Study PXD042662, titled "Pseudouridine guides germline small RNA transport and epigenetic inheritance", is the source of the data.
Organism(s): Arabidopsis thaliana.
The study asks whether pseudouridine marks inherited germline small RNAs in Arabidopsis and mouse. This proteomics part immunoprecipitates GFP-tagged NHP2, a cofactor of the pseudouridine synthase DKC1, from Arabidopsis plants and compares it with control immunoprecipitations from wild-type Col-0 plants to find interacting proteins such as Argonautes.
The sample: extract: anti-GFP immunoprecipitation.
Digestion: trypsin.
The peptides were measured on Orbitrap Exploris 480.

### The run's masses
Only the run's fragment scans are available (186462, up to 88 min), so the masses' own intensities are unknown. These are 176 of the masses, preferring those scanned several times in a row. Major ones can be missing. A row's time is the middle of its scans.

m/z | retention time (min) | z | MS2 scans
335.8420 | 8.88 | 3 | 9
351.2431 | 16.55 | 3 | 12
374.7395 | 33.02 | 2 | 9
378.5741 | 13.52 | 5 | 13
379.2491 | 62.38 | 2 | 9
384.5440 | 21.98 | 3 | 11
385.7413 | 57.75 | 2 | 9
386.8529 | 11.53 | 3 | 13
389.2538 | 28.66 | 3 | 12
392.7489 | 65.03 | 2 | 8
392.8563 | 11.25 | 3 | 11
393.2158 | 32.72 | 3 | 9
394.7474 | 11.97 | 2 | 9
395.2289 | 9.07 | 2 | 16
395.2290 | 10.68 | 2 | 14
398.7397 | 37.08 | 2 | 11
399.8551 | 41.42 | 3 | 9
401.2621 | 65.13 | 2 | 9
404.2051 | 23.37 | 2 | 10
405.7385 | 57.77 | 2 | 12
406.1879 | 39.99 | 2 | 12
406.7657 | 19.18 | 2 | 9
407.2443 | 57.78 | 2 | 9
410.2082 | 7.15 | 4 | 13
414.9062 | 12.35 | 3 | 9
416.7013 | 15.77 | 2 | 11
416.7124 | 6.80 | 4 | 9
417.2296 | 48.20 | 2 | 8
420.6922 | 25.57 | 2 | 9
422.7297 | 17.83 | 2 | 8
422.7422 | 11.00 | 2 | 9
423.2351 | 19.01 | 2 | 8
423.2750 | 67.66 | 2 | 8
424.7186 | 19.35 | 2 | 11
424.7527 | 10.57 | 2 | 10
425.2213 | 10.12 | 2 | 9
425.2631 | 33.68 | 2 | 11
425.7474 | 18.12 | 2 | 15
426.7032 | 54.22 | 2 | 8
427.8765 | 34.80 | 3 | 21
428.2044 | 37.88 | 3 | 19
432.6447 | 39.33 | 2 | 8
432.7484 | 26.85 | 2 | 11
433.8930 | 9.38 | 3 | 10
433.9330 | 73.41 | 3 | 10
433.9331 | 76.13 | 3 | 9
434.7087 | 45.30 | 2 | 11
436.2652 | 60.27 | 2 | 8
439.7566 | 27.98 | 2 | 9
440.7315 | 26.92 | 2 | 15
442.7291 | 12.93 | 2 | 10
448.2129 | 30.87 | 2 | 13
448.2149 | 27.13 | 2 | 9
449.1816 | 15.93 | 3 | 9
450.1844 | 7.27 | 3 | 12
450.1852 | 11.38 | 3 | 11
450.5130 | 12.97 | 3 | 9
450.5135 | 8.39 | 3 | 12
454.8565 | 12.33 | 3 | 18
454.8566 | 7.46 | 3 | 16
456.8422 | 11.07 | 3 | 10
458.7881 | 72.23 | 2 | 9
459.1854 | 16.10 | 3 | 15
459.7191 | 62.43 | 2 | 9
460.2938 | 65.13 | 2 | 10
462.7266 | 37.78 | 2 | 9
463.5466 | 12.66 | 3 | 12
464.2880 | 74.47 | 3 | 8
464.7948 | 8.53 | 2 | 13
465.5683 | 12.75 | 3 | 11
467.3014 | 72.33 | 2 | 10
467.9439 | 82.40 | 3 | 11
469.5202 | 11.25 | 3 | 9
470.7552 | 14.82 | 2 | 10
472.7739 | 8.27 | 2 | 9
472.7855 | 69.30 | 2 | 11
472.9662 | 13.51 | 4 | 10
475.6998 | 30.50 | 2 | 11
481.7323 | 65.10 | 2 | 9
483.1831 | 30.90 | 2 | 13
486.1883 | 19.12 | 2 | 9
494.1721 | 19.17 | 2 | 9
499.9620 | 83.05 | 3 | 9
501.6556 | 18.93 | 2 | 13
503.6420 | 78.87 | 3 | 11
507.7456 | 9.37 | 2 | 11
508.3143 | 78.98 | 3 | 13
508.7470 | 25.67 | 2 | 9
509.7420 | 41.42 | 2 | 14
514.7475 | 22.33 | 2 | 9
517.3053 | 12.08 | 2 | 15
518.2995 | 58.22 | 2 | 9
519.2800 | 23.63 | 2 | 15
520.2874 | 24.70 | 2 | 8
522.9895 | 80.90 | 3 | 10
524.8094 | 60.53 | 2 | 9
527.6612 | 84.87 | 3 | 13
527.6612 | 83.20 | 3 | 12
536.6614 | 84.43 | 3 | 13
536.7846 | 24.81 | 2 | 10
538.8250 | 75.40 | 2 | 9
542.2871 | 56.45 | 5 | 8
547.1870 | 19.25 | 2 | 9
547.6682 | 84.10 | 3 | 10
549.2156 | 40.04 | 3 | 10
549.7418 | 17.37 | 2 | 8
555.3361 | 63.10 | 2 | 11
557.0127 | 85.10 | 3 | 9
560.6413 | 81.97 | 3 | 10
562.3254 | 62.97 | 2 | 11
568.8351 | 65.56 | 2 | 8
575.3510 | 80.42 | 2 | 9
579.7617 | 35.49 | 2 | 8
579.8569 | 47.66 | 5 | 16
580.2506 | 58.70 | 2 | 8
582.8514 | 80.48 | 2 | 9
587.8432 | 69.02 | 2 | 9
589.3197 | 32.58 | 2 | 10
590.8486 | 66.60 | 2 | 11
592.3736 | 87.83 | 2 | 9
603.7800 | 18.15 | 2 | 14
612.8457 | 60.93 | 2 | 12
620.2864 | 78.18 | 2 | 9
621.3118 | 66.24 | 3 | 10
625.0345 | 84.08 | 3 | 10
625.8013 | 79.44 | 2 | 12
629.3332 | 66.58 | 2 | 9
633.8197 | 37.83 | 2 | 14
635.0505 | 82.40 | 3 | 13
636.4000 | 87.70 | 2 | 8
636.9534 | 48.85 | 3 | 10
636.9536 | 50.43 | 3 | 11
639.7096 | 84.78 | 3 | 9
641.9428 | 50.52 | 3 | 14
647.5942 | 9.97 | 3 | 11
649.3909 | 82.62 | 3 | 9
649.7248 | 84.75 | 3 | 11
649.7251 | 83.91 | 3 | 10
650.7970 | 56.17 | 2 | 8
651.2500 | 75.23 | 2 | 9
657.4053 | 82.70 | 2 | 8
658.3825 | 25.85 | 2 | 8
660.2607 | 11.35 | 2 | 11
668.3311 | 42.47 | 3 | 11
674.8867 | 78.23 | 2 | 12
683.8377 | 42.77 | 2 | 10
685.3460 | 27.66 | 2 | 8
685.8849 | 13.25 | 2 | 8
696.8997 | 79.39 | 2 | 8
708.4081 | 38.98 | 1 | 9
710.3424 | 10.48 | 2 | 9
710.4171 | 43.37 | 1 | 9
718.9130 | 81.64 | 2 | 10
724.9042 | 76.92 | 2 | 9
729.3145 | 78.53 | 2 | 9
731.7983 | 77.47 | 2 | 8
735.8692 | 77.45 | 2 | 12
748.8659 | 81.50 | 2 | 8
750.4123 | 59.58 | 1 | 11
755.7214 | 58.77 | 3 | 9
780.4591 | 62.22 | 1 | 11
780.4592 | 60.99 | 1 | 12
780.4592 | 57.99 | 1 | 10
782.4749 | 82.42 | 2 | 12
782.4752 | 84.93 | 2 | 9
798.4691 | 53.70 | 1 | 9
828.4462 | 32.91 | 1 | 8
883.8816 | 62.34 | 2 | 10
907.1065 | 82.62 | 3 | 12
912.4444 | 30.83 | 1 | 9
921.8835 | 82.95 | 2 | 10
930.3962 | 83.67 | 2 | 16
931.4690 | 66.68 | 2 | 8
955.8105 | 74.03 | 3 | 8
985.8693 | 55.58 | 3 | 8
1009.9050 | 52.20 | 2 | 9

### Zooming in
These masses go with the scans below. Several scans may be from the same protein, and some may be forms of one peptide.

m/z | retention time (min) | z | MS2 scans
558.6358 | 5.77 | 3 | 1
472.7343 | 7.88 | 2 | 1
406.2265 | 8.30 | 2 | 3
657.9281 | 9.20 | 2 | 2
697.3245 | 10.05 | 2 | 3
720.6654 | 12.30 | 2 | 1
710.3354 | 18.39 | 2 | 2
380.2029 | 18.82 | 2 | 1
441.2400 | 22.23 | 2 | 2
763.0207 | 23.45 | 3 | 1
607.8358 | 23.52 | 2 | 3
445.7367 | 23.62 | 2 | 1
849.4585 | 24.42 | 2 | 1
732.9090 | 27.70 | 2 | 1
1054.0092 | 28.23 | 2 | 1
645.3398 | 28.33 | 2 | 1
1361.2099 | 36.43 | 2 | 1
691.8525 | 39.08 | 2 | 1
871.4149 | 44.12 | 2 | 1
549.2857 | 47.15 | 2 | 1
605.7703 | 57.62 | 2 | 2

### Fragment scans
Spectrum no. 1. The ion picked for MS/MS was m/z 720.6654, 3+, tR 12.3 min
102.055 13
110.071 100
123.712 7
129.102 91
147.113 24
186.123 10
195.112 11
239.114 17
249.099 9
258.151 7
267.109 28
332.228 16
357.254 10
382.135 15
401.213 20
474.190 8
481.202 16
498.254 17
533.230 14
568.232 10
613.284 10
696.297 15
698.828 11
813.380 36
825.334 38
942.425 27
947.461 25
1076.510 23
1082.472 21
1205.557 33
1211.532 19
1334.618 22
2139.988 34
Fragment ions:
imm E 102.06
imm H 110.07
y(1)-H2O 129.10
y(1) 147.11
internal GK 186.12
a(2) 239.11
b(2)-H2O 249.10
b(2) 267.11
y(3) 332.23
b(3) 382.14
b(4) 481.20
b(9)-NH3^2+ 533.23
b(5) 568.23
b(6) 696.30
b(7) 825.33
y(8) 947.46
y(9) 1076.51
b(9) 1082.47
y(10) 1205.56
b(10) 1211.53
Peptide call: HEDVSQEKEELEEEDGKK at M+2
Match confidence: secure
Lower-ranked matches: none found
Source protein: Uncharacterized protein (At1g56660, A0A384KN78)

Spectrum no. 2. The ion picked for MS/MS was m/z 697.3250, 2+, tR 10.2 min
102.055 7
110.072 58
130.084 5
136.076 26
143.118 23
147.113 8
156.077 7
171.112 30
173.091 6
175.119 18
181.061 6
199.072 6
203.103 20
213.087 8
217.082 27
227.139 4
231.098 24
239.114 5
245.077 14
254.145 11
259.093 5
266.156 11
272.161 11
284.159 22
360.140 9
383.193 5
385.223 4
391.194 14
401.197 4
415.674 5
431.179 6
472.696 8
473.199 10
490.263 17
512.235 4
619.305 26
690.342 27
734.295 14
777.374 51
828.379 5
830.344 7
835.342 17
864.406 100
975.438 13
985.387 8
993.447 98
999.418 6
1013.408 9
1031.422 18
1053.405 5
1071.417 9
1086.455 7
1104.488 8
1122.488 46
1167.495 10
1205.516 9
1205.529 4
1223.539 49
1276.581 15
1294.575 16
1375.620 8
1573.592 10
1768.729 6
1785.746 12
Fragment ions:
imm E 102.06
a(2) 143.12
b(2) 171.11
internal AT 173.09
y(1) 175.12
internal ES-H2O 199.07
internal TE-CO 203.10
internal TE-H2O 213.09
internal ES 217.08
internal TE 231.10
internal EE 259.09
b(3) 272.16
internal TEE 360.14
b(4)-H2O 383.19
y(3) 391.19
internal ATEE 431.18
y(4) 490.26
b(5)-H2O 512.24
y(5) 619.31
y(6) 690.34
y(7) 777.37
y(8) 864.41
y(9)-H2O 975.44
y(9) 993.45
y(10) 1122.49
y(11)-H2O 1205.53
y(11) 1223.54
y(12) 1294.58
Peptide call: VATEESSAEVTDR
Match confidence: secure
Lower-ranked matches: none found
Source protein: Dehydrin ERD14 (ERD14, P42763)

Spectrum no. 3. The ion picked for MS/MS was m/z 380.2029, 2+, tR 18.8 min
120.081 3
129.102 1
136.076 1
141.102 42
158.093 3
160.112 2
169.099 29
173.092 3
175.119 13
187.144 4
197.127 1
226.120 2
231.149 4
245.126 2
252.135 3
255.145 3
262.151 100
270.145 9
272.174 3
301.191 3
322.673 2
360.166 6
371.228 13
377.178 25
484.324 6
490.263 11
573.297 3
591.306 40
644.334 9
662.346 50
Fragment ions:
y(1)-H2O 129.10
a(2) 141.10
b(2) 169.10
internal AT 173.09
b(3)-H2O 252.14
b(3) 270.15
y(6)-H2O^2+ 322.67
y(4) 490.26
y(5)-H2O 573.30
y(5) 591.31
y(6)-H2O 644.33
y(6) 662.35
Peptide call: PATQSQK
Match confidence: probable
Lower-ranked matches: none found
Source protein: Jacalin-related lectin 34 (JAL34, O04310)

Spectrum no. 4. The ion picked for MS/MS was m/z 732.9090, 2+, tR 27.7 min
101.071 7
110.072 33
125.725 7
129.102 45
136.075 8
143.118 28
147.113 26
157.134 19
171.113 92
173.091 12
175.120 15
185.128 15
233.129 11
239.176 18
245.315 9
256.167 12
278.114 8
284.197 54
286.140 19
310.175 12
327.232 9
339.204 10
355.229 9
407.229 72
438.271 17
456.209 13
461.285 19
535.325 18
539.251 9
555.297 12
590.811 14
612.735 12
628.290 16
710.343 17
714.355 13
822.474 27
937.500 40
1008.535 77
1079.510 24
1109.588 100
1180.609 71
Fragment ions:
y(1)-H2O 129.10
imm Y 136.08
a(2) 143.12
y(1) 147.11
internal AL-CO 157.13
b(2) 171.11
internal AT 173.09
internal AL 185.13
internal ALA 256.17
b(3) 284.20
y(2) 310.18
b(4) 355.23
y(3) 407.23
b(5)-H2O 438.27
y(4) 535.33
y(10)^2+ 555.30
y(11)^2+ 590.81
y(7) 822.47
y(8) 937.50
y(9) 1008.54
y(10) 1109.59
y(11) 1180.61
Peptide call: VALATADSSLKPYK at M+1
Match confidence: secure
Lower-ranked matches: none found
Source protein: Small-subunit processome Utp12 domain-containing protein (AXX17_At5g10940, A0A178UCI2)

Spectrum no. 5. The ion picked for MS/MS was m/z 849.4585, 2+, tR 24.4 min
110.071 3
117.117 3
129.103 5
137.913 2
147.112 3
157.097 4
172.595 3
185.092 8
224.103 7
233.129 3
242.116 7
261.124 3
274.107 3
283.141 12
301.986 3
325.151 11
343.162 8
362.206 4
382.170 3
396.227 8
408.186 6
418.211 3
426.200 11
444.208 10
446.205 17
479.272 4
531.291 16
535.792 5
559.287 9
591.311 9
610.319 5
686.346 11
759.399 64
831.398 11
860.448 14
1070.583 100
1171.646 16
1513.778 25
Fragment ions:
y(1)-H2O 129.10
y(1) 147.11
internal PS-CO 157.10
internal PS 185.09
internal PSGT 343.16
y(3) 362.21
internal PSGTT 444.21
y(10)^2+ 535.79
y(5) 591.31
b(7)-H2O 610.32
y(7) 759.40
y(8) 860.45
y(10) 1070.58
y(11) 1171.65
y(15) 1513.78
Peptide call: LAPSGTTPLTPATQSQK
Match confidence: secure
Lower-ranked matches: none found
Source protein: Jacalin-related lectin 34 (JAL34, O04310)

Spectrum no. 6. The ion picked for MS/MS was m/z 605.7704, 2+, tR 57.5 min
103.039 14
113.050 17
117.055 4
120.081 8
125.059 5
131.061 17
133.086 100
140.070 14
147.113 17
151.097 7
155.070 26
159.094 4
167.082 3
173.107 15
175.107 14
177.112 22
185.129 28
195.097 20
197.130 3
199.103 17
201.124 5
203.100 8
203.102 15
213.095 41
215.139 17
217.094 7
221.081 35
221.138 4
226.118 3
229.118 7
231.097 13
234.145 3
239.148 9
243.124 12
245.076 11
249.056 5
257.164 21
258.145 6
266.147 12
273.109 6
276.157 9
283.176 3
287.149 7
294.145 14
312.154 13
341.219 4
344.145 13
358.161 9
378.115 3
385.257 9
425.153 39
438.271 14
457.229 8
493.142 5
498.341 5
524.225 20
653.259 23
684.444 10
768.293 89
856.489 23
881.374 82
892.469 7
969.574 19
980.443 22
Fragment ions:
y(1) 147.11
a(2) 203.10
b(2) 231.10
y(2)-H2O 258.15
y(2) 276.16
b(3)-H2O 312.15
internal DEV 344.15
internal IDE 358.16
internal EVC[Methylthio] 378.12
y(3) 425.15
internal VIDE 457.23
internal DEVC[Methylthio] 493.14
y(4) 524.23
y(5) 653.26
y(6) 768.29
y(7) 881.37
y(8) 980.44
Peptide call: ETVIDEVC[Methylthio]EK
Match confidence: secure
Lower-ranked matches: none found
Source protein: Uncharacterized protein (At1g56660, A0A384KN78)

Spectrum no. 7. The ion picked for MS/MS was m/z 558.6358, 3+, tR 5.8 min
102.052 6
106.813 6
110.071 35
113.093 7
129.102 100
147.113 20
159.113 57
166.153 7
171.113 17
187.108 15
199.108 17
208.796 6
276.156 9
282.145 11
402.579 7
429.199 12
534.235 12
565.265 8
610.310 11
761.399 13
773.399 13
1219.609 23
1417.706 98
Fragment ions:
b(2)^2+ 129.10
y(1) 147.11
internal PT-CO 171.11
internal PT 199.11
y(2) 276.16
internal PTTE 429.20
y(4) 534.24
y(10)^2+ 610.31
y(6) 761.40
y(13)^2+ 773.40
y(10) 1219.61
y(12) 1417.71
Peptide call: KKPTTEVEVKEEEK
Match confidence: secure
Lower-ranked matches: none found
Source protein: Dehydrin ERD14 (ERD14, P42763)

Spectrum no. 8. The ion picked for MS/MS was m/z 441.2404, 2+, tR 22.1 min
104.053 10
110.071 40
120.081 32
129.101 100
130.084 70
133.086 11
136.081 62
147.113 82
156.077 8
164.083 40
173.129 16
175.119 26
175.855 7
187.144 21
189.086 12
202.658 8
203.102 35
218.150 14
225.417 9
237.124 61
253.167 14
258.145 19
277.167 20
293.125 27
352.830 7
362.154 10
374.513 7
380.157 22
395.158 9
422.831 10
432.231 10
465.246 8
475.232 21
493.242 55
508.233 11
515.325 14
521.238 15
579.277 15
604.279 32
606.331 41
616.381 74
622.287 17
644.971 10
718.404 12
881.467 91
Fragment ions:
imm H 110.07
y(1)-NH3 130.08
y(1) 147.11
b(1) 164.08
y(2)-H2O 258.15
b(2) 293.13
b(3) 380.16
prec-H2O^2+ 432.23
a(4) 465.25
b(4)-H2O 475.23
b(4) 493.24
b(5) 606.33
y(6) 718.40
Peptide call: [Delta:H(2)C(2)]-HESLLEK
Match confidence: probable
Lower-ranked matches: none found
Source protein: Dehydrin ERD14 (ERD14, P42763)

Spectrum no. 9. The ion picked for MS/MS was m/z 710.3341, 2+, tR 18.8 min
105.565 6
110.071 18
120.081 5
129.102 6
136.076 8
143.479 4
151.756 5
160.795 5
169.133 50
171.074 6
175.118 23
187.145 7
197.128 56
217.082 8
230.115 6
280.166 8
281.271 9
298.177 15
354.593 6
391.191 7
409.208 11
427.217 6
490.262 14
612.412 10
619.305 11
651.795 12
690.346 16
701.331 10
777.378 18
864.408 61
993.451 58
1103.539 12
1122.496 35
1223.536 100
Against scan 2, the neutral mass is about 26.02 Da heavier. The peaks in common include that scan's y(4), y(5), y(6), y(7), y(8), y(9), y(10) and y(11). Shifted by that mass: scan 2's b(2) to 197.13, b(3) to 298.18.
Fragment ions:
a(2) 169.13
y(1) 175.12
b(2) 197.13
internal ES 217.08
b(3)-H2O 280.17
b(3) 298.18
y(3) 391.19
b(4)-H2O 409.21
b(4) 427.22
y(4) 490.26
y(5) 619.31
y(6) 690.35
prec-H2O^2+ 701.33
y(7) 777.38
y(8) 864.41
y(9) 993.45
y(10) 1122.50
y(11) 1223.54
Peptide call: [Delta:H(2)C(2)]-VATEESSAEVTDR
Match confidence: favoured
Lower-ranked matches: none found
Source protein: Dehydrin ERD14 (ERD14, P42763), if the peptide is right

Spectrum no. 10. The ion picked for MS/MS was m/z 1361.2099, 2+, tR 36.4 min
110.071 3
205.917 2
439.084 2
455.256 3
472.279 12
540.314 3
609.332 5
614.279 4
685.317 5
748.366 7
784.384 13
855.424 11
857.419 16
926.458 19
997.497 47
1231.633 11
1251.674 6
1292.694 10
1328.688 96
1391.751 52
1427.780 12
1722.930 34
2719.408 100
Fragment ions:
imm H 110.07
y(4)-NH3 455.26
y(4) 472.28
y(5) 609.33
b(6) 614.28
b(7) 685.32
b(8) 784.38
b(9) 855.42
b(10) 926.46
b(11) 997.50
y(11) 1231.63
b(14) 1292.69
y(12) 1328.69
b(15) 1391.75
y(16) 1722.93
Peptide call: KPEDGSAVAAAPVVVPPPVEEAHPVEK at M+2
Match confidence: probable
Lower-ranked matches: none found
Source protein: Dehydrin ERD14 (ERD14, P42763)

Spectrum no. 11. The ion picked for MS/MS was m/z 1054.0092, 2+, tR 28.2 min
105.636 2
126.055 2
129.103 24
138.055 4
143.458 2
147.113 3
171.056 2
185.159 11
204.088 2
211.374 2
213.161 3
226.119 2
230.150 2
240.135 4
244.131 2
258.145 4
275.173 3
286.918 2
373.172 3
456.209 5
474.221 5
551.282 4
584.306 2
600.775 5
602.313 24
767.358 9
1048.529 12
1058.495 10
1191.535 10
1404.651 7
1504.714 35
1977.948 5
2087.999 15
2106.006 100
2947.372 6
Fragment ions:
y(1)-H2O 129.10
y(1) 147.11
b(2)-H2O 226.12
b(2) 244.13
y(2)-NH3 258.15
y(2) 275.17
b(3) 373.17
b(4)-H2O 456.21
b(4) 474.22
y(4) 551.28
b(5)-H2O 584.31
b(5) 602.31
y(6) 767.36
y(9) 1048.53
b(9) 1058.50
y(13) 1504.71
y(17) 1977.95
Peptide call: KDETKPEETPIASEFEQK at M+1
Match confidence: probable
Lower-ranked matches: none found
Source protein: Dehydrin ERD14 (ERD14, P42763)

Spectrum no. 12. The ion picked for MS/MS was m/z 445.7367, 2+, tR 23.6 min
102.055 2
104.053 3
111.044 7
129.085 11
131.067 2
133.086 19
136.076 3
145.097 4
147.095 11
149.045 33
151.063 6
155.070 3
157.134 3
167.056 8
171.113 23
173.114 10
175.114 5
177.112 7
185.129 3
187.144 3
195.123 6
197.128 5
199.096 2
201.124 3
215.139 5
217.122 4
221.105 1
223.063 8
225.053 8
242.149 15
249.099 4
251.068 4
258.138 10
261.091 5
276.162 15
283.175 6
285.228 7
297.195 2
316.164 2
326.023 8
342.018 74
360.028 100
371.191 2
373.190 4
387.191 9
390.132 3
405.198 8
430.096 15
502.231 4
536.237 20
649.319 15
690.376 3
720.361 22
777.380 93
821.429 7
Fragment ions:
imm E 102.06
imm M 104.05
b(2) 171.11
b(3) 242.15
internal GALM 373.19
y(3)-H2O 387.19
internal MEE 390.13
y(3) 405.20
y(4) 536.24
y(5) 649.32
y(6) 720.36
y(7) 777.38
Peptide call: IGALMEEK
Match confidence: secure
Lower-ranked matches: none found
Source protein: Uncharacterized protein (At1g56660, A0A384KN78)

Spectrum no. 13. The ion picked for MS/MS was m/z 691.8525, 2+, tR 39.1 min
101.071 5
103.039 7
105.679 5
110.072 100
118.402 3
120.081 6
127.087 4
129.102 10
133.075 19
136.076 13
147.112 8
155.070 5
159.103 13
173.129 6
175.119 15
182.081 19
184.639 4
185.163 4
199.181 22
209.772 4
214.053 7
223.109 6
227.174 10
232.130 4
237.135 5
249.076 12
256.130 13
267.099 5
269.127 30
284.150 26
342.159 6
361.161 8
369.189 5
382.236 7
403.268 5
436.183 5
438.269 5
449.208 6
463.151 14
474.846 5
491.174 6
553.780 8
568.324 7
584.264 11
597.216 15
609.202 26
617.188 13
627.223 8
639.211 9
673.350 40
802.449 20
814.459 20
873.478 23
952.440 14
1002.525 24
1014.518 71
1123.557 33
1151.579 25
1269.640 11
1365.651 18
Fragment ions:
imm H 110.07
imm F 120.08
a(2) 199.18
b(2) 227.17
y(2) 232.13
internal GFH 342.16
y(3) 369.19
b(5) 568.32
y(9) 952.44
b(10) 1014.52
b(11) 1151.58
Peptide call: IIGFHGFAGNHVN
Match confidence: uncertain
Lower-ranked matches: none found
Source protein: Jacalin-related lectin 34 (JAL34, O04310), if the peptide is right

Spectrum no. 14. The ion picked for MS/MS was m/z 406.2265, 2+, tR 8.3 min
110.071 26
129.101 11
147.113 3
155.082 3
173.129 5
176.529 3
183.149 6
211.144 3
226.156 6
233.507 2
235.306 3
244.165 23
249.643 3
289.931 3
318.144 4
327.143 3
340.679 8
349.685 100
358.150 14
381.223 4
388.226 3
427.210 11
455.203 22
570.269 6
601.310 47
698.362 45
Fragment ions:
imm H 110.07
y(1)-H2O 129.10
y(1) 147.11
internal PG 155.08
a(2) 183.15
b(2) 211.14
y(2)-H2O 226.16
y(2) 244.17
internal PGY 318.14
y(6)^2+ 349.69
internal GYH 358.15
y(3) 381.22
internal PGYH 455.20
y(5) 601.31
y(6) 698.36
Peptide call: LPGYHPK
Match confidence: secure
Lower-ranked matches: none found
Source protein: Dehydrin ERD14 (ERD14, P42763)

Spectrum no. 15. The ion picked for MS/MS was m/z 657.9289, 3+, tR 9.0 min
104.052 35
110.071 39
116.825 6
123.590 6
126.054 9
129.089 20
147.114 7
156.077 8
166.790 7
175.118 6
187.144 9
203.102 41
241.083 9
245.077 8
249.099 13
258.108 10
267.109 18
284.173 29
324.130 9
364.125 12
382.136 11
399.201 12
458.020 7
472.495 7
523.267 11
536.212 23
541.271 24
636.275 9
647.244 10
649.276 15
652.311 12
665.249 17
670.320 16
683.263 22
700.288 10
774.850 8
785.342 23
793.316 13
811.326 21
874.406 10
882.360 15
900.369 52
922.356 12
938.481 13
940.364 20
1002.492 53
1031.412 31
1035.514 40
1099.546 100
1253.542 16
Fragment ions:
imm M 104.05
imm H 110.07
y(1) 147.11
internal DE 245.08
b(2)-H2O 249.10
internal EQ 258.11
b(2) 267.11
y(2) 284.17
internal HDA 324.13
b(3)-H2O 364.13
b(3) 382.14
y(3) 399.20
y(5)-H2O 523.27
b(9)^2+ 536.21
y(5) 541.27
y(6)-H2O 652.31
b(6)-H2O 665.25
y(6) 670.32
b(6) 683.26
y(12)-H2O^2+ 700.29
y(7) 785.34
b(7)-H2O 793.32
b(7) 811.33
y(8)-H2O 882.36
y(8) 900.37
b(8)-H2O 922.36
b(8) 940.36
y(9) 1031.41
Peptide call: EHDATEQEMDDEAADHK at M+1
Match confidence: secure
Lower-ranked matches: none found
Source protein: Uncharacterized protein (At1g56660, A0A384KN78)

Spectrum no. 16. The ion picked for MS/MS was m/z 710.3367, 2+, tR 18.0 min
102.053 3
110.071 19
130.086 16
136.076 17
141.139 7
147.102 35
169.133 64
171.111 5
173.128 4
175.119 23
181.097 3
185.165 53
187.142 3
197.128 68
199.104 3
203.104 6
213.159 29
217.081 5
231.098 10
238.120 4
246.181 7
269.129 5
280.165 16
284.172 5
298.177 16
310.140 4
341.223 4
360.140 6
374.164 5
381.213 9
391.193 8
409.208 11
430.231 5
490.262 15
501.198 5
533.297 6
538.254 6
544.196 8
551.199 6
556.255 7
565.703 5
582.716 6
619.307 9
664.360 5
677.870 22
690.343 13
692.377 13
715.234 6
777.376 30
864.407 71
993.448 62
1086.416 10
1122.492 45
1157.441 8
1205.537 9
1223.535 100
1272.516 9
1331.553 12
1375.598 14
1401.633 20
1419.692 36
Against scan 2, the neutral mass is about 26.02 Da heavier. Shared peaks include scan 2's y(4), y(5), y(6), y(7), y(8), y(9), y(10) and y(11). Moved by the same mass: that scan's b(3) to 298.18.
Fragment ions:
a(2) 169.13
y(1) 175.12
b(2) 197.13
internal TE-CO 203.10
internal ES 217.08
internal TE 231.10
b(3)-H2O 280.17
b(3) 298.18
internal TEE 360.14
y(3)-NH3 374.16
y(3) 391.19
b(4)-H2O 409.21
y(4) 490.26
b(5)-H2O 538.25
b(5) 556.26
y(5) 619.31
y(6) 690.34
y(7) 777.38
y(8) 864.41
y(9) 993.45
y(10) 1122.49
y(11)-H2O 1205.54
y(11) 1223.54
Peptide call: [Delta:H(2)C(2)]-VATEESSAEVTDR
Match confidence: favoured
Lower-ranked matches: none found
Source protein: Dehydrin ERD14 (ERD14, P42763), if the peptide is right

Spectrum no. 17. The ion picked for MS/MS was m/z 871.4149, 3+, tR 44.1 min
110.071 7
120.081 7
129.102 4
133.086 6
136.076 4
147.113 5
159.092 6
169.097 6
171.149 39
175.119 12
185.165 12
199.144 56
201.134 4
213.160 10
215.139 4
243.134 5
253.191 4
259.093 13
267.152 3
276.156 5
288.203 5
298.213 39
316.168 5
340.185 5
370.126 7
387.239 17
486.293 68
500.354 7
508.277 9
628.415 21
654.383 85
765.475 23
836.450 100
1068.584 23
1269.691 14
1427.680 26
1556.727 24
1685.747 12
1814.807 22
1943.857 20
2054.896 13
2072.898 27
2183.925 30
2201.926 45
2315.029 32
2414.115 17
Fragment ions:
imm H 110.07
a(2) 171.15
y(1) 175.12
internal VI-CO 185.17
b(2) 199.14
internal VI 213.16
internal IE-CO 215.14
internal IE 243.13
internal EE 259.09
y(2) 288.20
b(3) 298.21
y(4) 500.35
y(6) 628.42
y(7) 765.48
y(10) 1068.58
y(13) 1427.68
y(14) 1556.73
y(15) 1685.75
y(16) 1814.81
y(17) 1943.86
y(18)-H2O 2054.90
y(18) 2072.90
y(19)-H2O 2183.93
y(19) 2201.93
y(20) 2315.03
y(21) 2414.12
Peptide call: VVVIEEEEEEDDESSEHGAIVLR
Match confidence: secure
Lower-ranked matches: none found
Source protein: BAG family molecular chaperone regulator 7 (BAG7, Q9LVA0)

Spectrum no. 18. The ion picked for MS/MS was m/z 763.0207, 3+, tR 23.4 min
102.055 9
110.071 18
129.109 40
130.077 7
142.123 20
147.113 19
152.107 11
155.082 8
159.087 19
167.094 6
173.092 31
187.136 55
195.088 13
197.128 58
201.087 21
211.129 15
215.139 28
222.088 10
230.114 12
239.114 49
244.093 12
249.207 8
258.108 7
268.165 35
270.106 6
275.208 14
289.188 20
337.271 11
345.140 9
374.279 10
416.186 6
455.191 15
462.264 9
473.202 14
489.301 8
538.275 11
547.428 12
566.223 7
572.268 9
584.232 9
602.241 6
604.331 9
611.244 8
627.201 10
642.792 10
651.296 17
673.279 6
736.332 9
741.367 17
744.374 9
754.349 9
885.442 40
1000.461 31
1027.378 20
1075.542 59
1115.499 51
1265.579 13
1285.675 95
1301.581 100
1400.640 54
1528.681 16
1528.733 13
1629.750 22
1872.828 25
Fragment ions:
imm E 102.06
imm H 110.07
y(1) 147.11
internal TA-H2O 155.08
internal TA 173.09
b(2)-H2O 197.13
internal AE 201.09
b(2) 215.14
internal TGA 230.11
internal EGG 244.09
internal AEG 258.11
b(3)-H2O 268.17
y(2) 275.21
internal GGET 345.14
y(3) 374.28
y(4) 489.30
y(5) 604.33
y(11)^2+ 651.30
y(13)^2+ 736.33
y(8) 885.44
y(9) 1000.46
y(10) 1115.50
y(11) 1301.58
y(12) 1400.64
y(14) 1528.68
y(15) 1629.75
y(18) 1872.83
Peptide call: LTAEGGETGAVWDDGSHDDVKK
Match confidence: secure
Lower-ranked matches: none found
Source protein: Jacalin-related lectin 34 (JAL34, O04310)

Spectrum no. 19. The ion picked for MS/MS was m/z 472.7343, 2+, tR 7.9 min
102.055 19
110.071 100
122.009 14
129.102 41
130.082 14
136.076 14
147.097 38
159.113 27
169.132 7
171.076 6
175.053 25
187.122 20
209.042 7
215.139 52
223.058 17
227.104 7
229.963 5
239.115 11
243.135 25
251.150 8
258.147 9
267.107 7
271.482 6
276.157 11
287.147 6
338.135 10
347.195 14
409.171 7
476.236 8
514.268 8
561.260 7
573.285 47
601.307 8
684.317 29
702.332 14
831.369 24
Fragment ions:
imm E 102.06
y(1)-H2O 129.10
a(2) 215.14
b(2) 243.14
y(2)-H2O 258.15
y(2) 276.16
y(5)^2+ 287.15
y(3) 347.20
y(4) 476.24
y(5) 573.29
y(6)-H2O 684.32
y(6) 702.33
y(7) 831.37
Peptide call: LEEPEAEK
Match confidence: secure
Lower-ranked matches: none found
Source protein: Uncharacterized protein (At1g56660, A0A384KN78)

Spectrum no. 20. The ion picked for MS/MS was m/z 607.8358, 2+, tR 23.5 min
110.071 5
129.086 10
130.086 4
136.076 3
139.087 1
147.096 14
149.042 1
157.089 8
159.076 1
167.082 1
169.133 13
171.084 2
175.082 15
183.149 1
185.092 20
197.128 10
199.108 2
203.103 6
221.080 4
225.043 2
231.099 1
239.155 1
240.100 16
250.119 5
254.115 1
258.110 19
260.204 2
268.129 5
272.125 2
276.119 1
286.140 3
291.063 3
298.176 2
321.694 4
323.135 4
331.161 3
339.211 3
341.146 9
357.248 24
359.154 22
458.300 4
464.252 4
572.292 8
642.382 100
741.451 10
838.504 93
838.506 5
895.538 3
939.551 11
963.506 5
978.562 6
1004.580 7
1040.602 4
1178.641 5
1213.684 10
Fragment ions:
y(1)-NH3 130.09
internal PS-H2O 167.08
internal PV-CO 169.13
internal PS 185.09
internal PV 197.13
internal TP 199.11
internal TT 203.10
b(3)-H2O 258.11
internal PST-H2O 268.13
b(3) 276.12
internal PST 286.14
internal TPV 298.18
y(6)^2+ 321.69
y(3) 357.25
b(4)-H2O 359.15
y(4) 458.30
y(6) 642.38
y(7) 741.45
y(8) 838.50
y(9) 939.55
y(10) 1040.60
Peptide call: SSTTPVPSTPLK
Match confidence: secure
Lower-ranked matches: none found
Source protein: Jacalin-related lectin 34 (JAL34, O04310)

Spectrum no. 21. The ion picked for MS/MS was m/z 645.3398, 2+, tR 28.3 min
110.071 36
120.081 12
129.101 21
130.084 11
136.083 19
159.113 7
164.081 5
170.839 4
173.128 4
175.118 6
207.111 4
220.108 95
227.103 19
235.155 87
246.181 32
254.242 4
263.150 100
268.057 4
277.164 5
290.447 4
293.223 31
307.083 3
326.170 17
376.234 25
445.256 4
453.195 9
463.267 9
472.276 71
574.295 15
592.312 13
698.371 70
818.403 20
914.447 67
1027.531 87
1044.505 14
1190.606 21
Fragment ions:
imm H 110.07
y(1)-H2O 129.10
internal EP 227.10
a(2) 235.16
y(2) 246.18
b(2) 263.15
internal PEV 326.17
b(3) 376.23
b(4)-H2O 445.26
internal EPEP 453.20
b(4) 463.27
y(4) 472.28
b(5)-H2O 574.30
b(5) 592.31
y(6) 698.37
b(7) 818.40
y(8) 914.45
y(9) 1027.53
b(9) 1044.51
Peptide call: [Delta:H(2)C(2)]-VHISEPEPEVK
Match confidence: favoured
Lower-ranked matches: none found
Source protein: Dehydrin ERD14 (ERD14, P42763), if the peptide is right

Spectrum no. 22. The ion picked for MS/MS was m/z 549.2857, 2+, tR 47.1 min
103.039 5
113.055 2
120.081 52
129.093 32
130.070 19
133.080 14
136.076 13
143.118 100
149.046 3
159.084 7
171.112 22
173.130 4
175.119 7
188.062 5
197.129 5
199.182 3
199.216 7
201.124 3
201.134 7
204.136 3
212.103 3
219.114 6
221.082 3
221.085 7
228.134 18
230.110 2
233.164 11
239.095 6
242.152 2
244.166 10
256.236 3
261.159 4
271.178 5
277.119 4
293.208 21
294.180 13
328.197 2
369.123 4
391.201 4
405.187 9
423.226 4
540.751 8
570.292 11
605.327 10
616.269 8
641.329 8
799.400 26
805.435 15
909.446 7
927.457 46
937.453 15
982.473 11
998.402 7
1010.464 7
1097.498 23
Fragment ions:
imm F 120.08
a(2) 143.12
b(2) 171.11
internal AF 219.11
b(3) 228.13
internal IGA 242.15
internal FE 277.12
y(2) 294.18
y(7)-H2O^2+ 391.20
y(3) 423.23
y(4) 570.29
y(5) 641.33
y(7) 799.40
y(9)-H2O 909.45
y(9) 927.46
Peptide call: GIGAGTAFEFK
Match confidence: secure
Lower-ranked matches: none found
Source protein: Jacalin-related lectin 34 (JAL34, O04310)

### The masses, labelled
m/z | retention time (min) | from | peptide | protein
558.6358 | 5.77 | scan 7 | KKPTTEVEVKEEEK | ERD14
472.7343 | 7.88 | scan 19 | LEEPEAEK | Uncharacterized protein (A0A384KN78)
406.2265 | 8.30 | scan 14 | LPGYHPK | ERD14
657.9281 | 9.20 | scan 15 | EHDATEQEMDDEAADHK at M+1 | Uncharacterized protein (A0A384KN78)
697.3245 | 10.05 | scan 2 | VATEESSAEVTDR | ERD14
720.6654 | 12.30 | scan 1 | HEDVSQEKEELEEEDGKK at M+2 | Uncharacterized protein (A0A384KN78)
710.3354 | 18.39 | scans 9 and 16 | [Delta:H(2)C(2)]-VATEESSAEVTDR (uncertain) | ERD14, if the peptide is right
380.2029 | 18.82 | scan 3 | PATQSQK | JAL34
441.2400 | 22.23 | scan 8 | [Delta:H(2)C(2)]-HESLLEK | ERD14
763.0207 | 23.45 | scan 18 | LTAEGGETGAVWDDGSHDDVKK | JAL34
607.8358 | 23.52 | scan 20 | SSTTPVPSTPLK | JAL34
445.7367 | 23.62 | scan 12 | IGALMEEK | Uncharacterized protein (A0A384KN78)
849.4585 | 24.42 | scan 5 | LAPSGTTPLTPATQSQK | JAL34
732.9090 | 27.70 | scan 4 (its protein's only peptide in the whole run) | VALATADSSLKPYK at M+1 | Small-subunit processome Utp12 domain-containing protein (A0A178UCI2) (rests on one peptide)
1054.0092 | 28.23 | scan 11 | KDETKPEETPIASEFEQK at M+1 | ERD14
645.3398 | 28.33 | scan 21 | [Delta:H(2)C(2)]-VHISEPEPEVK (uncertain) | ERD14, if the peptide is right
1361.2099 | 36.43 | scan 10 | KPEDGSAVAAAPVVVPPPVEEAHPVEK at M+2 | ERD14
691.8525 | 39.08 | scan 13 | IIGFHGFAGNHVN (uncertain) | JAL34, if the peptide is right
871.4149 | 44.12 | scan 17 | VVVIEEEEEEDDESSEHGAIVLR | BAG7
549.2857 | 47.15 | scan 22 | GIGAGTAFEFK | JAL34
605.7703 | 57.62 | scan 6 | ETVIDEVC[Methylthio]EK | Uncharacterized protein (A0A384KN78)

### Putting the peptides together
- Scans 1, 6, 12, 15 and 19: 5 peptides of Uncharacterized protein (At1g56660, A0A384KN78). These scans cover residues 159-176, 306-322, 337-346, 398-405 and 501-508 of its 522 residues.
- Scans 2, 7, 8, 10, 11 and 14: 6 peptides of Dehydrin ERD14 (ERD14, P42763). These scans cover residues 16-28, 38-55, 67-73, 102-115, 131-157 and 168-174 of its 185 residues. Scans 9, 16 and 21 may belong here too.
- Scans 3, 5, 18, 20 and 22: 5 peptides of Jacalin-related lectin 34 (JAL34, O04310). These scans cover residues 397-430, 546-562 and 666-676 of its 705 residues. Scan 13 may belong here too.